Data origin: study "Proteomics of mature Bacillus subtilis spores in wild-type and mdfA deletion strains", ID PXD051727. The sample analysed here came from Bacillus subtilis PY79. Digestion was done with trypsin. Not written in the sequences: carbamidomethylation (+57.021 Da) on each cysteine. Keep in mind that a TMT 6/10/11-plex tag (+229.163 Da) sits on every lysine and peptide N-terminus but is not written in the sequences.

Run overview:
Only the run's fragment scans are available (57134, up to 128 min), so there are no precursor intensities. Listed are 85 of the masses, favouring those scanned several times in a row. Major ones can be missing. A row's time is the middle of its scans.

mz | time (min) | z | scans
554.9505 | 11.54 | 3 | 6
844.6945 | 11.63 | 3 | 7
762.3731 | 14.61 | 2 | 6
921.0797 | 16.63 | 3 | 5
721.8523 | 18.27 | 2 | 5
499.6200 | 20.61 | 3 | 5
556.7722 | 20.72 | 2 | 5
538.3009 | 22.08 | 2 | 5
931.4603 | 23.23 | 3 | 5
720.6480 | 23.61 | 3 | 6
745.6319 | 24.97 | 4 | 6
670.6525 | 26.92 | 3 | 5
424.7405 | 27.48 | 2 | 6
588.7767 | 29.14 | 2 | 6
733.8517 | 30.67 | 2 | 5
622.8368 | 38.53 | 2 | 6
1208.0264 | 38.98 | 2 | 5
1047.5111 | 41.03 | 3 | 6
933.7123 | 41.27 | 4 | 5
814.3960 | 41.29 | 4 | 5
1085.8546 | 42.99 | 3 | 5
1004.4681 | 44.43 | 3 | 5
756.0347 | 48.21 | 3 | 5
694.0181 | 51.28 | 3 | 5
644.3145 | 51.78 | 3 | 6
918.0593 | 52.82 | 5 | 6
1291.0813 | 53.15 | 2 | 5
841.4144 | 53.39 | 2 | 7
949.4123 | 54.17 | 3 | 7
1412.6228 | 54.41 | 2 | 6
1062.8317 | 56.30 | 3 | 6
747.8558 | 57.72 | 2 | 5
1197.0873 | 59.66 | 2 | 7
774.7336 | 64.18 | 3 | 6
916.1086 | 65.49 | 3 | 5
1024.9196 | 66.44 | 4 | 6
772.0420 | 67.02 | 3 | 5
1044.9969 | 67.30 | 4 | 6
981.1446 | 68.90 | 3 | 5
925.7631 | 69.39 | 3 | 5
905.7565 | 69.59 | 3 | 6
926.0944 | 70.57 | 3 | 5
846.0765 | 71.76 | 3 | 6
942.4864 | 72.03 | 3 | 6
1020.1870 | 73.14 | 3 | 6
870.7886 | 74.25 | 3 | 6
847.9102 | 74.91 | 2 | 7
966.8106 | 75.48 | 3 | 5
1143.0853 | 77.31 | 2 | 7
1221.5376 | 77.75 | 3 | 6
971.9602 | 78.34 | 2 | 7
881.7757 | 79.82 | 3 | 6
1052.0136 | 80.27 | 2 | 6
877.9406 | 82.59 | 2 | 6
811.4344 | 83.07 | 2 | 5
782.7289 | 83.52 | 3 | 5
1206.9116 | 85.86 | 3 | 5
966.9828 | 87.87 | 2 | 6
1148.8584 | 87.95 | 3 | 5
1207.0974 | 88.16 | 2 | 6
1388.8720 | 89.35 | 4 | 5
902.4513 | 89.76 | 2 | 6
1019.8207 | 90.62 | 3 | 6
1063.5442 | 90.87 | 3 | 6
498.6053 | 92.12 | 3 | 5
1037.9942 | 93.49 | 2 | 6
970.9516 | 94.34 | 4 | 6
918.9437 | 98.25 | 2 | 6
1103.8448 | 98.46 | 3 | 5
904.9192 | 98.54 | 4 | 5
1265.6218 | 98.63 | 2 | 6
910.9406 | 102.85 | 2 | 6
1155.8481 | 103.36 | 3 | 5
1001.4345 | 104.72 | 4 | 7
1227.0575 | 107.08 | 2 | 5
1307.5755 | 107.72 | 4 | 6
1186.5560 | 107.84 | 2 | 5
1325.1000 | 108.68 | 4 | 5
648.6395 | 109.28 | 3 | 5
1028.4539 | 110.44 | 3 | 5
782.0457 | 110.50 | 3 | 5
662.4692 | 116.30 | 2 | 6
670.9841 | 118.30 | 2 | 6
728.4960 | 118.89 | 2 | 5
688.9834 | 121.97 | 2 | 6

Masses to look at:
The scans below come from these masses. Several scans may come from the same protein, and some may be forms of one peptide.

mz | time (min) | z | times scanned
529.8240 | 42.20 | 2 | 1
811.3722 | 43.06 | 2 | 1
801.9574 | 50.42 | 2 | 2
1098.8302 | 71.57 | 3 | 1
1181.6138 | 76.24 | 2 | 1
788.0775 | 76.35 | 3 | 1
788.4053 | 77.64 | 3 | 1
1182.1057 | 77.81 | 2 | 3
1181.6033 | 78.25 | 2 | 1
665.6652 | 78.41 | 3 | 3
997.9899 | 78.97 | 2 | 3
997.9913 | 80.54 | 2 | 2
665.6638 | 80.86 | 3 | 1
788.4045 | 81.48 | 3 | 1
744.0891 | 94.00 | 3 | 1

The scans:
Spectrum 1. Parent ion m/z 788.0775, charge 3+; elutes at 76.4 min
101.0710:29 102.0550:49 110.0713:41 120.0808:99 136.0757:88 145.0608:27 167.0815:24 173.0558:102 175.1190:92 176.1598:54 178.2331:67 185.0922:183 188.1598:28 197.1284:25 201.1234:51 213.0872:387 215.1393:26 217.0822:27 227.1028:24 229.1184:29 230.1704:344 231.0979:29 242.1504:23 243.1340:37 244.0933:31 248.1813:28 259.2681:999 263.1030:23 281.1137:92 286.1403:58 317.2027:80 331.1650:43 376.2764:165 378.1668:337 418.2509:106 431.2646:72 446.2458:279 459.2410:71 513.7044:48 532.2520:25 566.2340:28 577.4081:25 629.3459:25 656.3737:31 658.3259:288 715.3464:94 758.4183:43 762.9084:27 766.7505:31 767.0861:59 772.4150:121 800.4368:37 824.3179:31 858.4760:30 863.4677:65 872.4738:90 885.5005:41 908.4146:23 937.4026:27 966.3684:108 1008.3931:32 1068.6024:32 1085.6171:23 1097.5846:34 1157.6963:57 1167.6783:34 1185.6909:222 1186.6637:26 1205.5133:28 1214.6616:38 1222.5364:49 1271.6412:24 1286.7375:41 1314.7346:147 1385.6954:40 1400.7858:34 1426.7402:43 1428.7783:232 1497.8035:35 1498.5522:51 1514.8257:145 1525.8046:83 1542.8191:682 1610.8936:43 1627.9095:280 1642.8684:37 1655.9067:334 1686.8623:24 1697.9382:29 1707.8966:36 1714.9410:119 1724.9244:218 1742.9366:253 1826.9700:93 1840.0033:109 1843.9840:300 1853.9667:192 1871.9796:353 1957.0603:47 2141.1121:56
Leading candidate: SEPDGIKENNLSELPDF
How sure: confident, 99%
Peaks accounted for:
102.0550: E immonium
120.0808: F immonium
145.0608: int(DG-CO)
173.0558: int(DG)
185.0922: int(PD-CO)
201.1234: int(LS)
213.0872: int(PD)
215.1393: int(EL-CO)
217.0822: int(SE)
227.1028: int(EP)
230.1704: cleaved tag
243.1340: int(EL)
244.0933: int(EN)
263.1030: y2-H2O
281.1137: y2
286.1403: int(DGI)
317.2027: b1
378.1668: y3
418.2509: a2
446.2458: b2
658.3259: b4
715.3464: b5
762.9084: b10-H2O^2
1157.6963: a7
1167.6783: b7-H2O
1185.6909: b7
1286.7375: a8
1314.7346: b8
1400.7858: a9
1428.7783: b9
1514.8257: a10
1525.8046: b10-NH3
1542.8191: b10
1627.9095: a11
1655.9067: b11
1714.9410: a12
1724.9244: b12-H2O
1742.9366: b12
1843.9840: a13
1853.9667: b13-H2O
1871.9796: b13

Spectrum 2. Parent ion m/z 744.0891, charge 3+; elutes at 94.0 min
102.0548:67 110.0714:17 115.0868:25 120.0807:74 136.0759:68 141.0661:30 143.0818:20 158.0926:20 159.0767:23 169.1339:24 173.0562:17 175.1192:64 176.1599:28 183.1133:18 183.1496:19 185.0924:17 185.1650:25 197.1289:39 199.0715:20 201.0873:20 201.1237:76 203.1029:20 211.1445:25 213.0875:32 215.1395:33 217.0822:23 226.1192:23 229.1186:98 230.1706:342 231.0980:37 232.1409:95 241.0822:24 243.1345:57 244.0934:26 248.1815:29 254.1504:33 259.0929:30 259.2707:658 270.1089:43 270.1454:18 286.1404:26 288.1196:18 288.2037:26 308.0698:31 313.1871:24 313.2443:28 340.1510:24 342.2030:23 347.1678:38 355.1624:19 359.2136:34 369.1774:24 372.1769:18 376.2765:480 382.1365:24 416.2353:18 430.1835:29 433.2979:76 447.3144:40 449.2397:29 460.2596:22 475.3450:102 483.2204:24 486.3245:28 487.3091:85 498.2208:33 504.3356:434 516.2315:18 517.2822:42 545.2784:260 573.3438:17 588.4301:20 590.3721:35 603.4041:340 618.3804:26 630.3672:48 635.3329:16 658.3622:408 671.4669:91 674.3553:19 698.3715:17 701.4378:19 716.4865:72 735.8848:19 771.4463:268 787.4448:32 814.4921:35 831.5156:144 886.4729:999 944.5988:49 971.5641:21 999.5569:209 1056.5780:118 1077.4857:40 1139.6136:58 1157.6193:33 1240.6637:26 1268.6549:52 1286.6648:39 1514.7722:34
Leading candidate: EGEIIDLGTELDIVQK
How sure: confident, 99%
Peaks accounted for:
102.0548: E immonium
141.0661: int(GT-H2O)
159.0767: int(GT)
201.1237: int(ID-CO)
203.1029: int(TE-CO)
213.0875: int(TE-H2O)
215.1395: int(EI-CO)
229.1186: int(ID)
230.1706: cleaved tag
231.0980: int(TE)
243.1345: int(EI)
270.1089: int(GTE-H2O)
286.1404: int(DLG)
288.1196: int(GTE)
342.2030: int(IID)
359.2136: b1
376.2765: y1
416.2353: b2
486.3245: y2-H2O
487.3091: y2-NH3
504.3356: y2
517.2822: a3
545.2784: b3
603.4041: y3
630.3672: a4
658.3622: b4
716.4865: y4
771.4463: b5
814.4921: y5-NH3
831.5156: y5
886.4729: b6
944.5988: y6
971.5641: a7
999.5569: b7
1056.5780: b8
1139.6136: b9-H2O
1157.6193: b9
1268.6549: b10-H2O
1286.6648: b10
1514.7722: b12

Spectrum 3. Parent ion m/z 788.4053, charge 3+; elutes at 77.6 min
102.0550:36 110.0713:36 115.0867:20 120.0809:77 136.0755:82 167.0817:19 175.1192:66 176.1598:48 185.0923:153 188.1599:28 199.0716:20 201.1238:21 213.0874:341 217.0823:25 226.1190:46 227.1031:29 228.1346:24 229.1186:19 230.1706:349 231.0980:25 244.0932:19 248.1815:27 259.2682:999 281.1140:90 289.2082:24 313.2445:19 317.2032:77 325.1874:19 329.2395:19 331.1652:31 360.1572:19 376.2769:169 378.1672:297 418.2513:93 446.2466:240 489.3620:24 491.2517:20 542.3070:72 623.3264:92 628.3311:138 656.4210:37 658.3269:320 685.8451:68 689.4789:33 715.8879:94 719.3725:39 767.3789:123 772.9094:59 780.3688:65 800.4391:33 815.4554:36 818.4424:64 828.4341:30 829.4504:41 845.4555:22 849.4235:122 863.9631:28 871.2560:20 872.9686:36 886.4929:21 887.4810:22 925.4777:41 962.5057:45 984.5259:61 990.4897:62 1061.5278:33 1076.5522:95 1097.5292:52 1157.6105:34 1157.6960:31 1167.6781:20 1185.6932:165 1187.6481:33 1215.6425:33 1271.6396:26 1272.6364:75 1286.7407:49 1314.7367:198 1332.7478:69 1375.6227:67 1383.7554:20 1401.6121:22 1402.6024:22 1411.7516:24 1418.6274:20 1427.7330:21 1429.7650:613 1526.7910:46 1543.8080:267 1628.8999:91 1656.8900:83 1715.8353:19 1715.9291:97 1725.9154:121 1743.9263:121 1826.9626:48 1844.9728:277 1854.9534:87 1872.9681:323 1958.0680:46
Against scan 1, this peptide measures about 0.98 Da heavier. Shared peaks include scan 1's b1, b2, b4, b7, b8, y2 and y3. Moved by the same mass: that scan's b9 to 1429.7650, b10 to 1543.8080, b11 to 1656.8900, b12 to 1743.9263, b13 to 1872.9681.
Leading candidate: SEPDGIKEN[+0.9840]NLSELPDF
How sure: leaning, 75%
Close rivals: SEPDGIKENN[+0.9840]LSELPDF - doubtful, 20%
Fragments explained for the first candidate:
102.0550: E immonium
120.0809: F immonium
230.1706: cleaved tag
281.1140: y2
289.2082: a1
317.2032: b1
360.1572: y3-H2O
378.1672: y3
418.2513: a2
446.2466: b2
491.2517: y4
658.3269: b4
800.4391: a6
828.4341: b6
984.5259: b14-H2O^2
1157.6960: a7
1167.6781: b7-H2O
1185.6932: b7
1286.7407: a8
1314.7367: b8
1411.7516: b9-H2O
1429.7650: b9
1526.7910: b10-NH3
1543.8080: b10
1628.8999: a11
1656.8900: b11
1715.9291: a12
1725.9154: b12-H2O
1743.9263: b12
1844.9728: a13
1854.9534: b13-H2O
1872.9681: b13

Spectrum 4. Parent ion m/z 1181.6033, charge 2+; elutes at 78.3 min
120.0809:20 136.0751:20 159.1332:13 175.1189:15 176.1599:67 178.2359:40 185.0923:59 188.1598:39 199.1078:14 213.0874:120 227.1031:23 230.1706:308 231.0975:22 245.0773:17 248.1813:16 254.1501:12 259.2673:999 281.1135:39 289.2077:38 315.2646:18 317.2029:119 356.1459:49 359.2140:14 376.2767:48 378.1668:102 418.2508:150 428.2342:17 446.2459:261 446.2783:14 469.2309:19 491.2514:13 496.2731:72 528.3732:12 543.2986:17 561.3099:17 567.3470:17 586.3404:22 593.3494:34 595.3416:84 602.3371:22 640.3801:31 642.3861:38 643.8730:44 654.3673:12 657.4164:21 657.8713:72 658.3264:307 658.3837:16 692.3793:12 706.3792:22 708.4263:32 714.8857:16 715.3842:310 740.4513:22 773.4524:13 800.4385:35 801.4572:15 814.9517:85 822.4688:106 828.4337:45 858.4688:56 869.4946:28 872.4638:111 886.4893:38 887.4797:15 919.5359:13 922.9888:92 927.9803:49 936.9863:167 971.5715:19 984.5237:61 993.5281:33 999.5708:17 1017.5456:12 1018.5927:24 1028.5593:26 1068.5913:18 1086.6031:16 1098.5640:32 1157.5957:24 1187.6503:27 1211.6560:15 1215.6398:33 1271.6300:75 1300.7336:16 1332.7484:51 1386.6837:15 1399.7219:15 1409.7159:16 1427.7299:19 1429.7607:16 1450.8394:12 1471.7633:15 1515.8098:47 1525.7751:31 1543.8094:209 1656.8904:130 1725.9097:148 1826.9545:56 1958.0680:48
The same neutral mass as scan 1, in a different charge state, but 2 min later. Shared peaks include scan 1's b1, b2, b4, y2 and y3.
Leading candidate: SEPDGIKENNLSELPDF
How sure: fairly confident, 90%
Peaks accounted for:
120.0809: F immonium
230.1706: cleaved tag
281.1135: y2
289.2077: a1
317.2029: b1
378.1668: y3
418.2508: a2
428.2342: b2-H2O
446.2459: b2
491.2514: y4
528.3732: int(GIK)
543.2986: b3
657.4164: int(GIKE)
657.8713: b8^2
658.3264: b4
706.3792: b9-NH3^2
714.8857: b9^2
740.4513: int(PDGIK)
800.4385: a6
828.4337: b6
869.4946: int(PDGIKE)
927.9803: b13-NH3^2
984.5237: b14-NH3^2
1725.9097: b12-NH3

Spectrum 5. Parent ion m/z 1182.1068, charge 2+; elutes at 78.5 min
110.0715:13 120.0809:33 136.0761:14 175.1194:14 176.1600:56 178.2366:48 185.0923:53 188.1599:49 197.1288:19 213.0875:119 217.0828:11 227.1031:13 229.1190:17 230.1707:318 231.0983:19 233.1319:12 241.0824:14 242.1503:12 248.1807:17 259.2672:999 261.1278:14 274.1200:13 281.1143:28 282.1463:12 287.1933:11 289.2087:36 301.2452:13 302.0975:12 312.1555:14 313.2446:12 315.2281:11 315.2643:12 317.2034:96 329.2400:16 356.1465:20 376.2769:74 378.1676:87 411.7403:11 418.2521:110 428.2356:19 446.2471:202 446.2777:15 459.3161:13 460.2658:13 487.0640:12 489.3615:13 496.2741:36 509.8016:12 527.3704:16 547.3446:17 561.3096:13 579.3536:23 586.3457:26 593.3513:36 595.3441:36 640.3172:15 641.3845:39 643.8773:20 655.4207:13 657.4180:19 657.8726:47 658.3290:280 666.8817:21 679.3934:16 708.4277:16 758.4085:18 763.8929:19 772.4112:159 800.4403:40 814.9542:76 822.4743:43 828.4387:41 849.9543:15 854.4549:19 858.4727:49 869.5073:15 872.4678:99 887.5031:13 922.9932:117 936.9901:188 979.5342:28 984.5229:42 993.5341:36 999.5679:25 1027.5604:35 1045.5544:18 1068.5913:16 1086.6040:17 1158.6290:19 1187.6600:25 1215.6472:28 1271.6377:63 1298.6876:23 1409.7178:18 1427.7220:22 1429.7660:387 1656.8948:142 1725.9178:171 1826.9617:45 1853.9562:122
Against scan 1, the neutral mass is about 0.99 Da heavier. Recurring here: that scan's b1, b2, b4, y2 and y3. Moved by the same mass: that scan's b9 to 1429.7660, b11 to 1656.8948.
Leading candidate: SEPDGIKEN[+0.9840]NLSELPDF
How sure: fairly confident, 90%
Close rivals: SEPDGIKENN[+0.9840]LSELPDF - doubtful, 5%
Fragments explained for the first candidate:
120.0809: F immonium
230.1707: cleaved tag
281.1143: y2
289.2087: a1
317.2034: b1
378.1676: y3
418.2521: a2
428.2356: b2-H2O
446.2471: b2
640.3172: b4-H2O
657.4180: int(GIKE)
657.8726: b8^2
658.3290: b4
763.8929: b10-NH3^2
772.4112: b10^2
800.4403: a6
828.4387: b6
872.4678: b12^2
936.9901: b13^2
984.5229: b14-H2O^2
993.5341: b14^2
1429.7660: b9
1656.8948: b11
1725.9178: b12-H2O

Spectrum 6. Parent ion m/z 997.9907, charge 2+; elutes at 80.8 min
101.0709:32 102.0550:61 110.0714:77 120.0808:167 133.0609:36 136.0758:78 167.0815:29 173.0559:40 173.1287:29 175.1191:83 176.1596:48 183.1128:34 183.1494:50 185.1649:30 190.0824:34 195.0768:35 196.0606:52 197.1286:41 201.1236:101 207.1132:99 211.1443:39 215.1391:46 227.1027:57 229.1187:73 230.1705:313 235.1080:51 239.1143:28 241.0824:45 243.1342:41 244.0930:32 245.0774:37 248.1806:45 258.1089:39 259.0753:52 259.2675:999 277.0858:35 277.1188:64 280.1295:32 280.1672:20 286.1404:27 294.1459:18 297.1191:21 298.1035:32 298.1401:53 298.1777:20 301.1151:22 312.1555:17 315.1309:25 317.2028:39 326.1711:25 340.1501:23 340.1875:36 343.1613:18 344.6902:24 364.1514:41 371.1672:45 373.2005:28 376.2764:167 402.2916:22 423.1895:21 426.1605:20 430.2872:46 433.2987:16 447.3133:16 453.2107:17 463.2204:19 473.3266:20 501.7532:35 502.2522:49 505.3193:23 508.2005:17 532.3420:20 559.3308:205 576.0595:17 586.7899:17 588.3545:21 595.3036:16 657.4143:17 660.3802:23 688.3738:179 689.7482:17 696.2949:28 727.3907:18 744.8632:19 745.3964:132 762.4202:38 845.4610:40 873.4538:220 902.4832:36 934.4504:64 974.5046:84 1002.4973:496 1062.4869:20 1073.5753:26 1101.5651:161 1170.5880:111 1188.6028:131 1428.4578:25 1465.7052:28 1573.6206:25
Leading candidate: SLEEGQEVSFEIVEGN
How sure: confident, 99%
Peaks accounted for:
101.0709: Q immonium
102.0550: E immonium
120.0808: F immonium
133.0609: y1
173.0559: y2-NH3
190.0824: y2
230.1705: cleaved tag
286.1404: int(VEG)
297.1191: int(EGQ-H2O)
301.1151: y3-H2O
315.1309: int(EGQ)
317.2028: b1
364.1514: int(SFE)
402.2916: a2
430.2872: b2
463.2204: int(EVSF)
559.3308: b3
660.3802: a4
688.3738: b4
727.3907: b5-H2O
745.3964: b5
845.4610: a6
873.4538: b6
974.5046: a7
1002.4973: b7
1073.5753: a8
1101.5651: b8
1170.5880: b9-H2O
1188.6028: b9

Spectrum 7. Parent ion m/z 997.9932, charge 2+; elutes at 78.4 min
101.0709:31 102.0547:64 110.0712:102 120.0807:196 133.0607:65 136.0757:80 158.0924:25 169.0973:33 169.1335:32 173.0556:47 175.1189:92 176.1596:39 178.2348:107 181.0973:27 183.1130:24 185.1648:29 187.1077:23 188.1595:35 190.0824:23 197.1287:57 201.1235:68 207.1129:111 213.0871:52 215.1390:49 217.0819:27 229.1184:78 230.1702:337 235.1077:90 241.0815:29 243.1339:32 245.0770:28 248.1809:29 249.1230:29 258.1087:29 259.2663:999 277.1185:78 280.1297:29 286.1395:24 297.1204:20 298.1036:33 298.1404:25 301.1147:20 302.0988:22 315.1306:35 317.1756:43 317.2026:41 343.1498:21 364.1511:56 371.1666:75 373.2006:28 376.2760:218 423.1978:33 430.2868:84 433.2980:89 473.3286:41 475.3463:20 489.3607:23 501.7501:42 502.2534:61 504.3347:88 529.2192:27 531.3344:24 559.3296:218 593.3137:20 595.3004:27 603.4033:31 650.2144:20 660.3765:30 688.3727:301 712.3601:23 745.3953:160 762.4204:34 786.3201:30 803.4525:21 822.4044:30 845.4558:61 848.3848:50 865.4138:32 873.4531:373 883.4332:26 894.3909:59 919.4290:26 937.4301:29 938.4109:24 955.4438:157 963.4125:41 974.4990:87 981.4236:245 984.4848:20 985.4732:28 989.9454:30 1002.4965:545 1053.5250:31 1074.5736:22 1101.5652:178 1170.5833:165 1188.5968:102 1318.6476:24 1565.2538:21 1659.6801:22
The same precursor as scan 6, but 2 min earlier. The peaks in common include that scan's b4, b5, b6, b7, b8, b9, y1 and y2.
Leading candidate: SLEEGQEVSFEIVEGN
How sure: confident, 99%
Peaks accounted for:
101.0709: Q immonium
102.0547: E immonium
120.0807: F immonium
133.0607: y1
173.0556: y2-NH3
190.0824: y2
230.1702: cleaved tag
286.1395: int(VEG)
297.1204: int(EGQ-H2O)
301.1147: y3-H2O
302.0988: y3-NH3
315.1306: int(EGQ)
317.2026: b1
364.1511: int(SFE)
430.2868: b2
531.3344: a3
559.3296: b3
660.3765: a4
688.3727: b4
745.3953: b5
845.4558: a6
873.4531: b6
974.4990: a7
984.4848: b7-H2O
985.4732: b7-NH3
1002.4965: b7
1101.5652: b8
1170.5833: b9-H2O
1188.5968: b9
1318.6476: b10-NH3

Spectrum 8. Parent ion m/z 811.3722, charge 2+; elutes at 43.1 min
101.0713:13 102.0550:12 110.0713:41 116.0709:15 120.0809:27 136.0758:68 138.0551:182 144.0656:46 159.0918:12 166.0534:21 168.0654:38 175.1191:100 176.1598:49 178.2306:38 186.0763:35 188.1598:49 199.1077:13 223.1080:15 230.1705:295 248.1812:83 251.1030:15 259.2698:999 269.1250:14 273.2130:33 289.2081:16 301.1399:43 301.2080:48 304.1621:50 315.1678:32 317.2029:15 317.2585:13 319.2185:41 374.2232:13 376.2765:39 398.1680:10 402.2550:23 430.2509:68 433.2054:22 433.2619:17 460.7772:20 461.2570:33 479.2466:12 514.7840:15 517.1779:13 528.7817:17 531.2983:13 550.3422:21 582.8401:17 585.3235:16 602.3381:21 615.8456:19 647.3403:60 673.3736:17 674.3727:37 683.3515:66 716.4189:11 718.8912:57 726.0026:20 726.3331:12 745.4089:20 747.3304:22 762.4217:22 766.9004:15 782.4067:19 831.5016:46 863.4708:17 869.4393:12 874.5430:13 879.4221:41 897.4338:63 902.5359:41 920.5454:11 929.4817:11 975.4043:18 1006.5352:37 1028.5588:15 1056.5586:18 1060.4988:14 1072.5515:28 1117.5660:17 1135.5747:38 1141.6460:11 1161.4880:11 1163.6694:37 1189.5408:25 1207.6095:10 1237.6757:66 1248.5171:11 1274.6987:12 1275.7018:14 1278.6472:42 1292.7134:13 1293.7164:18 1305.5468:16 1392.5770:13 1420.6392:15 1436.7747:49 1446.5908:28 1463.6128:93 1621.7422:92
Leading candidate: SGSWYSYEEER
How sure: fairly confident, 90%
Peaks accounted for:
102.0550: E immonium
136.0758: Y immonium
159.0918: W immonium
175.1191: y1
230.1705: cleaved tag
289.2081: a1
304.1621: y2
317.2029: b1
374.2232: b2
433.2054: y3
433.2619: a3
461.2570: b3
647.3403: b4
869.4393: a6
879.4221: b6-H2O
897.4338: b6
975.4043: y7
1060.4988: b7
1161.4880: y8
1189.5408: b8
1248.5171: y9
1305.5468: y10
1621.7422: parent

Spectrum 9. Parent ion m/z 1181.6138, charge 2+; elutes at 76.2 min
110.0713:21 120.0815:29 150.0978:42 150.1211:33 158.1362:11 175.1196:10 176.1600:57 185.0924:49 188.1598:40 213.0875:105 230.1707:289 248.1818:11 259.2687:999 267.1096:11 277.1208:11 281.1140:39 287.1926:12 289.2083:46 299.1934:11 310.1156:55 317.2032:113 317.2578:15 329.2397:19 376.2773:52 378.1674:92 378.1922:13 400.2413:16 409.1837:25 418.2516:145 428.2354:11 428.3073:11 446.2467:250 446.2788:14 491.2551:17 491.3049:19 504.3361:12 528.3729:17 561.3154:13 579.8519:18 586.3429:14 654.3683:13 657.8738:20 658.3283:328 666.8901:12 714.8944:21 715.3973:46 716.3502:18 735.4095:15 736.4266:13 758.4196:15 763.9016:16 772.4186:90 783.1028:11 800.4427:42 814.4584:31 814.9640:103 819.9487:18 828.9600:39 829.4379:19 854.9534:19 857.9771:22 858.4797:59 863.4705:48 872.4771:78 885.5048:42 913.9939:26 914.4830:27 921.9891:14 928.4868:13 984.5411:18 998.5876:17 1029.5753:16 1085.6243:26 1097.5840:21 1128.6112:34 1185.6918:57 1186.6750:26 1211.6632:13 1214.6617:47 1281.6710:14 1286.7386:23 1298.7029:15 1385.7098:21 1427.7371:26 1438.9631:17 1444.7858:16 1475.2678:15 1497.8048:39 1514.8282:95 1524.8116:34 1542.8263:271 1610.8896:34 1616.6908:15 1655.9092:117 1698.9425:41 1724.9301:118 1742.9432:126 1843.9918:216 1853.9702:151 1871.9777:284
Same neutral mass as scan 1, at another charge and at about the same time. Shared peaks include scan 1's b4, b7, b10, b11, b12, b13, y2 and y3.
Leading candidate: SEPDGIKENNLSELPDF
How sure: confident, 99%
Peaks accounted for:
120.0815: F immonium
230.1707: cleaved tag
281.1140: y2
289.2083: a1
317.2032: b1
378.1674: y3
418.2516: a2
428.2354: b2-H2O
446.2467: b2
491.2551: y4
528.3729: int(GIK)
657.8738: b8^2
658.3283: b4
714.8944: b9^2
715.3973: int(KENN)
819.9487: b11-NH3^2
1185.6918: b7
1514.8282: a10
1524.8116: b10-H2O
1542.8263: b10
1655.9092: b11
1724.9301: b12-H2O
1742.9432: b12
1843.9918: a13
1853.9702: b13-H2O
1871.9777: b13

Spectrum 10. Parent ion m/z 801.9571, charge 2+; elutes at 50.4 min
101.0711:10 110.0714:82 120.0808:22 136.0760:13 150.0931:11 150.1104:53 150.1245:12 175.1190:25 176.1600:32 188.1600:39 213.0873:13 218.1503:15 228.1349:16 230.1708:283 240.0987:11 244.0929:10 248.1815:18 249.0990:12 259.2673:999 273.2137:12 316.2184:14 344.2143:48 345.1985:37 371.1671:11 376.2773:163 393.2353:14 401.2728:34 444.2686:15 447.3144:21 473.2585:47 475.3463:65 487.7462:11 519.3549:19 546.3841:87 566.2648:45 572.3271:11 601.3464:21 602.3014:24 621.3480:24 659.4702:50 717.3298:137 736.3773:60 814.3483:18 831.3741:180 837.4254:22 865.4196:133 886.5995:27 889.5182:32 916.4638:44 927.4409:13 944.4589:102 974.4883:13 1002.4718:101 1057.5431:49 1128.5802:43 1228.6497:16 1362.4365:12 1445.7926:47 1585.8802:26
Leading candidate: NEEDNIIAVK
How sure: confident, 99%
Peaks accounted for:
230.1708: cleaved tag
316.2184: a1
344.2143: b1
376.2773: y1
473.2585: b2
475.3463: y2
546.3841: y3
602.3014: b3
621.3480: y9-H2O^2
659.4702: y4
717.3298: b4
814.3483: b5-NH3
831.3741: b5
886.5995: y6
916.4638: a6
944.4589: b6
1057.5431: b7
1128.5802: b8

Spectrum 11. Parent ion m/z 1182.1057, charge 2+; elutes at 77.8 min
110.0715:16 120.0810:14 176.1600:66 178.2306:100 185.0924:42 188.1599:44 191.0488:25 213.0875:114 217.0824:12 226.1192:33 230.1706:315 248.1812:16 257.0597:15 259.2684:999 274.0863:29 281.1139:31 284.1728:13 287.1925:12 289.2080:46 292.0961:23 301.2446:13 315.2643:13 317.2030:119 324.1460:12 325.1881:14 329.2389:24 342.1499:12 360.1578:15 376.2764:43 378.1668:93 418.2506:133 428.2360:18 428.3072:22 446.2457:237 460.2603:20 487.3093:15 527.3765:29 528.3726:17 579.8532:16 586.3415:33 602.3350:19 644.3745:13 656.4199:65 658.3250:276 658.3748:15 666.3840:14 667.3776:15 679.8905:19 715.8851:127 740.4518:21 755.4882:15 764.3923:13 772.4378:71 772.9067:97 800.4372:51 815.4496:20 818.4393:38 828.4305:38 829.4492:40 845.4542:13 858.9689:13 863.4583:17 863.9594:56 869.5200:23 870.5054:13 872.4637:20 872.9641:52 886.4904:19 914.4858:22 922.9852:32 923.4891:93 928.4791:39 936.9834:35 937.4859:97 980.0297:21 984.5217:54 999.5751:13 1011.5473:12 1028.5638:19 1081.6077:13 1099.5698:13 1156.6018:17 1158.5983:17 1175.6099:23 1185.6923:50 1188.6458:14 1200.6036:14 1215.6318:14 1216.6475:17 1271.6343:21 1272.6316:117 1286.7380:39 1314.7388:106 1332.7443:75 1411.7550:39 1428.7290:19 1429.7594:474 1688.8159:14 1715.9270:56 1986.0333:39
The same precursor as scan 5. Shared peaks include that scan's b2, b4, b6, b9, b12^2, b13^2, y2 and y3.
Leading candidate: SEPDGIKEN[+0.9840]NLSELPDF
How sure: fairly confident, 95%
Peaks accounted for:
120.0810: F immonium
230.1706: cleaved tag
281.1139: y2
289.2080: a1
317.2030: b1
360.1578: y3-H2O
378.1668: y3
418.2506: a2
428.2360: b2-H2O
446.2457: b2
528.3726: int(GIK)
602.3350: int(KEN[+0.9840])
658.3250: b4
740.4518: int(PDGIK)
800.4372: a6
828.4305: b6
863.4583: b12-H2O^2
863.9594: b12-NH3^2
872.4637: b12^2
928.4791: b13-NH3^2
936.9834: b13^2
984.5217: b14-H2O^2
1099.5698: b16^2
1185.6923: b7
1286.7380: a8
1314.7388: b8
1411.7550: b9-H2O
1429.7594: b9
1986.0333: b14

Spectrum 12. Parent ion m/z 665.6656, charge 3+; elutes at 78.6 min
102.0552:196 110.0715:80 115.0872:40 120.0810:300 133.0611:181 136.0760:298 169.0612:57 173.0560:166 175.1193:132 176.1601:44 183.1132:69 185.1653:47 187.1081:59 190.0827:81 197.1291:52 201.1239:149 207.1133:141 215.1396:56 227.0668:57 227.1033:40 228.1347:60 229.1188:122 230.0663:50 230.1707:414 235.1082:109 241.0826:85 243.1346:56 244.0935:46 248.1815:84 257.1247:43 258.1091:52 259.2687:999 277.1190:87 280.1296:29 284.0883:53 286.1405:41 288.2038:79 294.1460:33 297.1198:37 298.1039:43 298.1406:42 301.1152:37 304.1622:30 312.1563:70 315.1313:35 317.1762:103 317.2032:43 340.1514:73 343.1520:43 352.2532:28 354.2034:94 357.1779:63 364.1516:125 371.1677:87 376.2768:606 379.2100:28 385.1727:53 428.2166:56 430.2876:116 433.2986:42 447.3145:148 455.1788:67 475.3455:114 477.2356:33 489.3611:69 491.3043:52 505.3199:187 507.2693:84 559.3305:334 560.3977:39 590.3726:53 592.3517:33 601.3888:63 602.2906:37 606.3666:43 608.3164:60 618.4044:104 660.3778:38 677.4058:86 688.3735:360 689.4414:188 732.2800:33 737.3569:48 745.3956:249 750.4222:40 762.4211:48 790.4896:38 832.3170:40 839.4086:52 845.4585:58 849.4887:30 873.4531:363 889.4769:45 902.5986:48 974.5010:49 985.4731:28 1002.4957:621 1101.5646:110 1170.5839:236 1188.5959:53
The same neutral mass as scan 7, in a different charge state and at about the same time. The peaks in common include scan 7's b4, b5, b6, b7, b8, b9, y1 and y2.
Leading candidate: SLEEGQEVSFEIVEGN
How sure: confident, 99%
Peaks accounted for:
102.0552: E immonium
120.0810: F immonium
133.0611: y1
173.0560: y2-NH3
190.0827: y2
230.1707: cleaved tag
286.1405: int(VEG)
297.1198: int(EGQ-H2O)
301.1152: y3-H2O
315.1313: int(EGQ)
317.2032: b1
357.1779: int(QEV)
364.1516: int(SFE)
430.2876: b2
477.2356: int(SFEI)
559.3305: b3
660.3778: a4
688.3735: b4
745.3956: b5
845.4585: a6
873.4531: b6
974.5010: a7
985.4731: b7-NH3
1002.4957: b7
1101.5646: b8
1170.5839: b9-H2O
1188.5959: b9

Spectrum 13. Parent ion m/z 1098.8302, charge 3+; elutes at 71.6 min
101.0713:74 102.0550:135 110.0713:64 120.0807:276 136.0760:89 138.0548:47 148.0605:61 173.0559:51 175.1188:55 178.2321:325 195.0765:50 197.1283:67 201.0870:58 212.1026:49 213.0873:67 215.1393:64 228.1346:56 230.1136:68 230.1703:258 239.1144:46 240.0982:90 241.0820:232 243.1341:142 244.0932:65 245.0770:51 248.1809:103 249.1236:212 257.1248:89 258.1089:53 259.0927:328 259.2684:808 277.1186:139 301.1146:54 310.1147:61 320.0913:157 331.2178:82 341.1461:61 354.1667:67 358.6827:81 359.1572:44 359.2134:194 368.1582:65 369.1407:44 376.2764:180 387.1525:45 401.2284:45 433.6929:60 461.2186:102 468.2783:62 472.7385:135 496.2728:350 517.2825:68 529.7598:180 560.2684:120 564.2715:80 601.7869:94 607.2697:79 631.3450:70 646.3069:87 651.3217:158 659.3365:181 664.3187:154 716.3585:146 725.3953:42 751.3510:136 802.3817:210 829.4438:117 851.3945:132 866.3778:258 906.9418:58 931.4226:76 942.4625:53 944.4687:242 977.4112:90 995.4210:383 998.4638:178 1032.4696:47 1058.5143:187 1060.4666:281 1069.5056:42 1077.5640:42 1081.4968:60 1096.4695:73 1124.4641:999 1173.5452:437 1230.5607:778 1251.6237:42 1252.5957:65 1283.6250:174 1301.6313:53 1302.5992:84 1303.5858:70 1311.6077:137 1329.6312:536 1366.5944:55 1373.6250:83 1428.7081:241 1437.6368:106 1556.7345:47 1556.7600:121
Leading candidate: EHYGLDNN[+0.9840]GVVQQQAEETQEELEFEE
How sure: confident, 99%
Peaks accounted for:
101.0713: Q immonium
102.0550: E immonium
110.0713: H immonium
120.0807: F immonium
136.0760: Y immonium
148.0605: y1
230.1703: cleaved tag
259.0927: y2-H2O
331.2178: a1
341.1461: int(ETQ-H2O)
358.6827: b4^2
359.1572: int(ETQ)
359.2134: b1
369.1407: int(QEE-H2O)
387.1525: int(QEE)
468.2783: a2
472.7385: b6^2
496.2728: b2
529.7598: b7^2
607.2697: b9-NH3^2
631.3450: a3
659.3365: b3
716.3585: b4
829.4438: b5
906.9418: b14^2
942.4625: b15^2
944.4687: b6
998.4638: b16-NH3^2
1058.5143: b7
1173.5452: b8
1230.5607: b9
1301.6313: a10
1329.6312: b10
1428.7081: b11
1556.7600: b12

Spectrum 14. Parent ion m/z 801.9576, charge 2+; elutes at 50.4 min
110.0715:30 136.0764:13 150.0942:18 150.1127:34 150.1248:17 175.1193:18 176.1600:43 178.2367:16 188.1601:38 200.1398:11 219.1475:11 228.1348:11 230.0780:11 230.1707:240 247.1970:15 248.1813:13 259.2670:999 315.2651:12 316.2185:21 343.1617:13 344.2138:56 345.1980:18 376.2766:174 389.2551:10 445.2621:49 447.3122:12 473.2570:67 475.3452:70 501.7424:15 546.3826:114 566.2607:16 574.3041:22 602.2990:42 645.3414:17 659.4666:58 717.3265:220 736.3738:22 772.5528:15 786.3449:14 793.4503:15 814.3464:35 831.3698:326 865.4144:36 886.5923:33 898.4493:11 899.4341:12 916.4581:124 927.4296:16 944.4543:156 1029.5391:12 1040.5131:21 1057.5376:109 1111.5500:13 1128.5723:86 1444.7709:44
Same precursor as scan 10 and at about the same time. The peaks in common include scan 10's b6, b7, b8, y1, y2, y3, y4 and y6.
Leading candidate: NEEDNIIAVK
How sure: confident, 99%
Peaks accounted for:
200.1398: int(NI-CO)
228.1348: int(NI)
230.0780: int(DN)
230.1707: cleaved tag
316.2185: a1
343.1617: int(DNI)
344.2138: b1
376.2766: y1
445.2621: a2
473.2570: b2
475.3452: y2
546.3826: y3
574.3041: a3
602.2990: b3
659.4666: y4
717.3265: b4
772.5528: y5
793.4503: parent-NH3^2
814.3464: b5-NH3
831.3698: b5
886.5923: y6
916.4581: a6
927.4296: b6-NH3
944.4543: b6
1029.5391: a7
1040.5131: b7-NH3
1057.5376: b7
1111.5500: b8-NH3
1128.5723: b8

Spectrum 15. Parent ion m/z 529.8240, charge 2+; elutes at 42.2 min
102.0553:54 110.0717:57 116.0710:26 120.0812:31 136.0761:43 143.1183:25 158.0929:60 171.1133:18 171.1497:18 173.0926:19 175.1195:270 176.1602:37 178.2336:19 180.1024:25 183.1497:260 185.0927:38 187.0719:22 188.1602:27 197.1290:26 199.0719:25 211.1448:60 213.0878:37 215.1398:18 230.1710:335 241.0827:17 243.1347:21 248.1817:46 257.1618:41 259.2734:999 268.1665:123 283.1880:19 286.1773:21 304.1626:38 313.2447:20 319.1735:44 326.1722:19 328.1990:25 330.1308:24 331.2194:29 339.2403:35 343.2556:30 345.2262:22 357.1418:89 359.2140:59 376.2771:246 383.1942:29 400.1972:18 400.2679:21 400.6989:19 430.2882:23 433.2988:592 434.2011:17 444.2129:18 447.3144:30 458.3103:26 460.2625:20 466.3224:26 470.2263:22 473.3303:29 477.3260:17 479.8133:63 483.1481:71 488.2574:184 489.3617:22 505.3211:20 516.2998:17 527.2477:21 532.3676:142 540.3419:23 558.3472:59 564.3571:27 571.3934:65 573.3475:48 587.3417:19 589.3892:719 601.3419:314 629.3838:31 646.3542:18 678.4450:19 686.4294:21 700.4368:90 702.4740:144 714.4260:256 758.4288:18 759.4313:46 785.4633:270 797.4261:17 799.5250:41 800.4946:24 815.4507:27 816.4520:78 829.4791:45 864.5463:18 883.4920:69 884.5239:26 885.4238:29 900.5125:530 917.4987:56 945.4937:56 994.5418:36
Leading candidate: EEIIAVR
How sure: confident, 99%
Peaks accounted for:
102.0553: E immonium
158.0929: y1-NH3
175.1195: y1
230.1710: cleaved tag
257.1618: y2-NH3
328.1990: y3-NH3
331.2194: a1
345.2262: y3
359.2140: b1
458.3103: y4
460.2625: a2
488.2574: b2
571.3934: y5
573.3475: a3
601.3419: b3
686.4294: a4
700.4368: y6
714.4260: b4
785.4633: b5
884.5239: b6

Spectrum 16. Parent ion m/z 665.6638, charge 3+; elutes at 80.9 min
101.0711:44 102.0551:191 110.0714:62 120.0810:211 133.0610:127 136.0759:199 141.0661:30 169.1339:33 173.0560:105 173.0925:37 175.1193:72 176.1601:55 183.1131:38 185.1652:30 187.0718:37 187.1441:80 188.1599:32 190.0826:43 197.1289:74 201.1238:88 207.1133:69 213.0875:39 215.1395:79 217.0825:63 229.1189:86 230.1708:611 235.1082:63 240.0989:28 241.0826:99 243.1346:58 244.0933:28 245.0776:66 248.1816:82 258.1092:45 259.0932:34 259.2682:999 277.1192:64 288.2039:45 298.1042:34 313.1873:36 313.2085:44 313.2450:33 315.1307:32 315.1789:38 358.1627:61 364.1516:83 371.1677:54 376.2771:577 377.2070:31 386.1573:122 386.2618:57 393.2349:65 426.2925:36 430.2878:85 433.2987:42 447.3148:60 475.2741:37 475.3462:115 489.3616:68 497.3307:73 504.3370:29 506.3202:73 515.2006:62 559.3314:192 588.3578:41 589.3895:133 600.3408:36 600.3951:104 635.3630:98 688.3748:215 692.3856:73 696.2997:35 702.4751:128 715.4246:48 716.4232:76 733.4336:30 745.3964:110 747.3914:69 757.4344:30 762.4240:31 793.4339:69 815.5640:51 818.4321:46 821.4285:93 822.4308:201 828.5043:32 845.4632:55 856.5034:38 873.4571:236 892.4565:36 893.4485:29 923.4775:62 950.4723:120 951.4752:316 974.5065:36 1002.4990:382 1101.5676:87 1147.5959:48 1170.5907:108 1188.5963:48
Same neutral mass as scan 7, at another charge, but 2 min later. The peaks in common include scan 7's b4, b5, b6, b7, b8, b9, y1 and y2.
Leading candidate: SLEEGQEVSFEIVEGN
How sure: confident, 99%
Peaks accounted for:
101.0711: Q immonium
102.0551: E immonium
120.0810: F immonium
133.0610: y1
173.0560: y2-NH3
190.0826: y2
230.1708: cleaved tag
315.1307: int(EGQ)
364.1516: int(SFE)
430.2878: b2
559.3314: b3
688.3748: b4
745.3964: b5
845.4632: a6
873.4571: b6
974.5065: a7
1002.4990: b7
1101.5676: b8
1170.5907: b9-H2O
1188.5963: b9

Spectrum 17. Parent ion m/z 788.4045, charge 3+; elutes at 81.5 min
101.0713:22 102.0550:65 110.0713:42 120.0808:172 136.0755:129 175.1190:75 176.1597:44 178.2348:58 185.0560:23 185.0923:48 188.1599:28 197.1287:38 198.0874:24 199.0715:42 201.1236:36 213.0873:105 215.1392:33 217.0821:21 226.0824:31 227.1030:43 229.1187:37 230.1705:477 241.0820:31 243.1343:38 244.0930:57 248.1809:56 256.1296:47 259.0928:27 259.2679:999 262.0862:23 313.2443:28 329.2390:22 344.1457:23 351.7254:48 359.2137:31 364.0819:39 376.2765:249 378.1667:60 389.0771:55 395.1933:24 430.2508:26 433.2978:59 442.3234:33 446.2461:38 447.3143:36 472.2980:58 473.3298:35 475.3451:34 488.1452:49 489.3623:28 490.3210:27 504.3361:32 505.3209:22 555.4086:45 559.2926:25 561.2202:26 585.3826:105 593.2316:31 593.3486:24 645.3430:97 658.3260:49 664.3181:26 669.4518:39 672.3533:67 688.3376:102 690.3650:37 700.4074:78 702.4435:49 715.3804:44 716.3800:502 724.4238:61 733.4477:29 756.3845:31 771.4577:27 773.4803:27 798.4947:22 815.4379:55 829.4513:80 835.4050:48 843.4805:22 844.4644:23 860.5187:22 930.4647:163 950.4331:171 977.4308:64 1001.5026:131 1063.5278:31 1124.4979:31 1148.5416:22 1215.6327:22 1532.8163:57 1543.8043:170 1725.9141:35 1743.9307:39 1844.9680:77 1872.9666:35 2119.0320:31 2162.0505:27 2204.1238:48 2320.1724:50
The same neutral mass as scan 11, at another charge, but 4 min later. Recurring here: that scan's b2, b4 and y3.
Leading candidate: SEPDGIKEN[+0.9840]NLSELPDF
How sure: leaning, 65%
Close rivals: SEPDGIKENN[+0.9840]LSELPDF - doubtful, 10%; other - doubtful, 25%
Fragments explained for the first candidate:
102.0550: E immonium
120.0808: F immonium
230.1705: cleaved tag
378.1667: y3
446.2461: b2
593.3486: b7^2
658.3260: b4
715.3804: b9^2
1543.8043: b10
1725.9141: b12-H2O
1743.9307: b12
1844.9680: a13
1872.9666: b13

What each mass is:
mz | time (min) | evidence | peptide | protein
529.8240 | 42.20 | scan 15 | EEIIAVR | ywsA
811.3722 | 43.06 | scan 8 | SGSWYSYEEER | recA
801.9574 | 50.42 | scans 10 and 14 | NEEDNIIAVK | ywsA
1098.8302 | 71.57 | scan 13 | EHYGLDNN[+0.9840]GVVQQQAEETQEELEFEE | recA
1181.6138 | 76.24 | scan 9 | SEPDGIKENNLSELPDF | ywsA
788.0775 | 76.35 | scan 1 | SEPDGIKENNLSELPDF | ywsA
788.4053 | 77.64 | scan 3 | SEPDGIKEN[+0.9840]NLSELPDF (site uncertain) | ywsA
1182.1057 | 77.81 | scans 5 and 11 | SEPDGIKEN[+0.9840]NLSELPDF | ywsA
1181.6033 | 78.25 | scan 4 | SEPDGIKENNLSELPDF | ywsA
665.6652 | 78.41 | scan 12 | SLEEGQEVSFEIVEGN | cspD
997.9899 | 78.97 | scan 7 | SLEEGQEVSFEIVEGN | cspD
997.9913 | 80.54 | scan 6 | SLEEGQEVSFEIVEGN | cspD
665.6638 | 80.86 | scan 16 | SLEEGQEVSFEIVEGN | cspD
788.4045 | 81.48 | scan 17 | SEPDGIKEN[+0.9840]NLSELPDF (uncertain) | ywsA, if the peptide is right
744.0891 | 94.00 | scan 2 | EGEIIDLGTELDIVQK | recA

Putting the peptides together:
- Scans 1, 3, 4, 5, 9, 10, 11, 14 and 15: 3 peptides of Uncharacterized protein YwsA (ywsA, P96728). These scans cover residues 28-34, 36-45 and 82-98 of its 98 residues. Scan 17 may belong here too.
- Scans 2, 8 and 13: 3 peptides of Protein RecA (recA, P16971). These scans cover residues 269-295 and 323-348 of its 348 residues.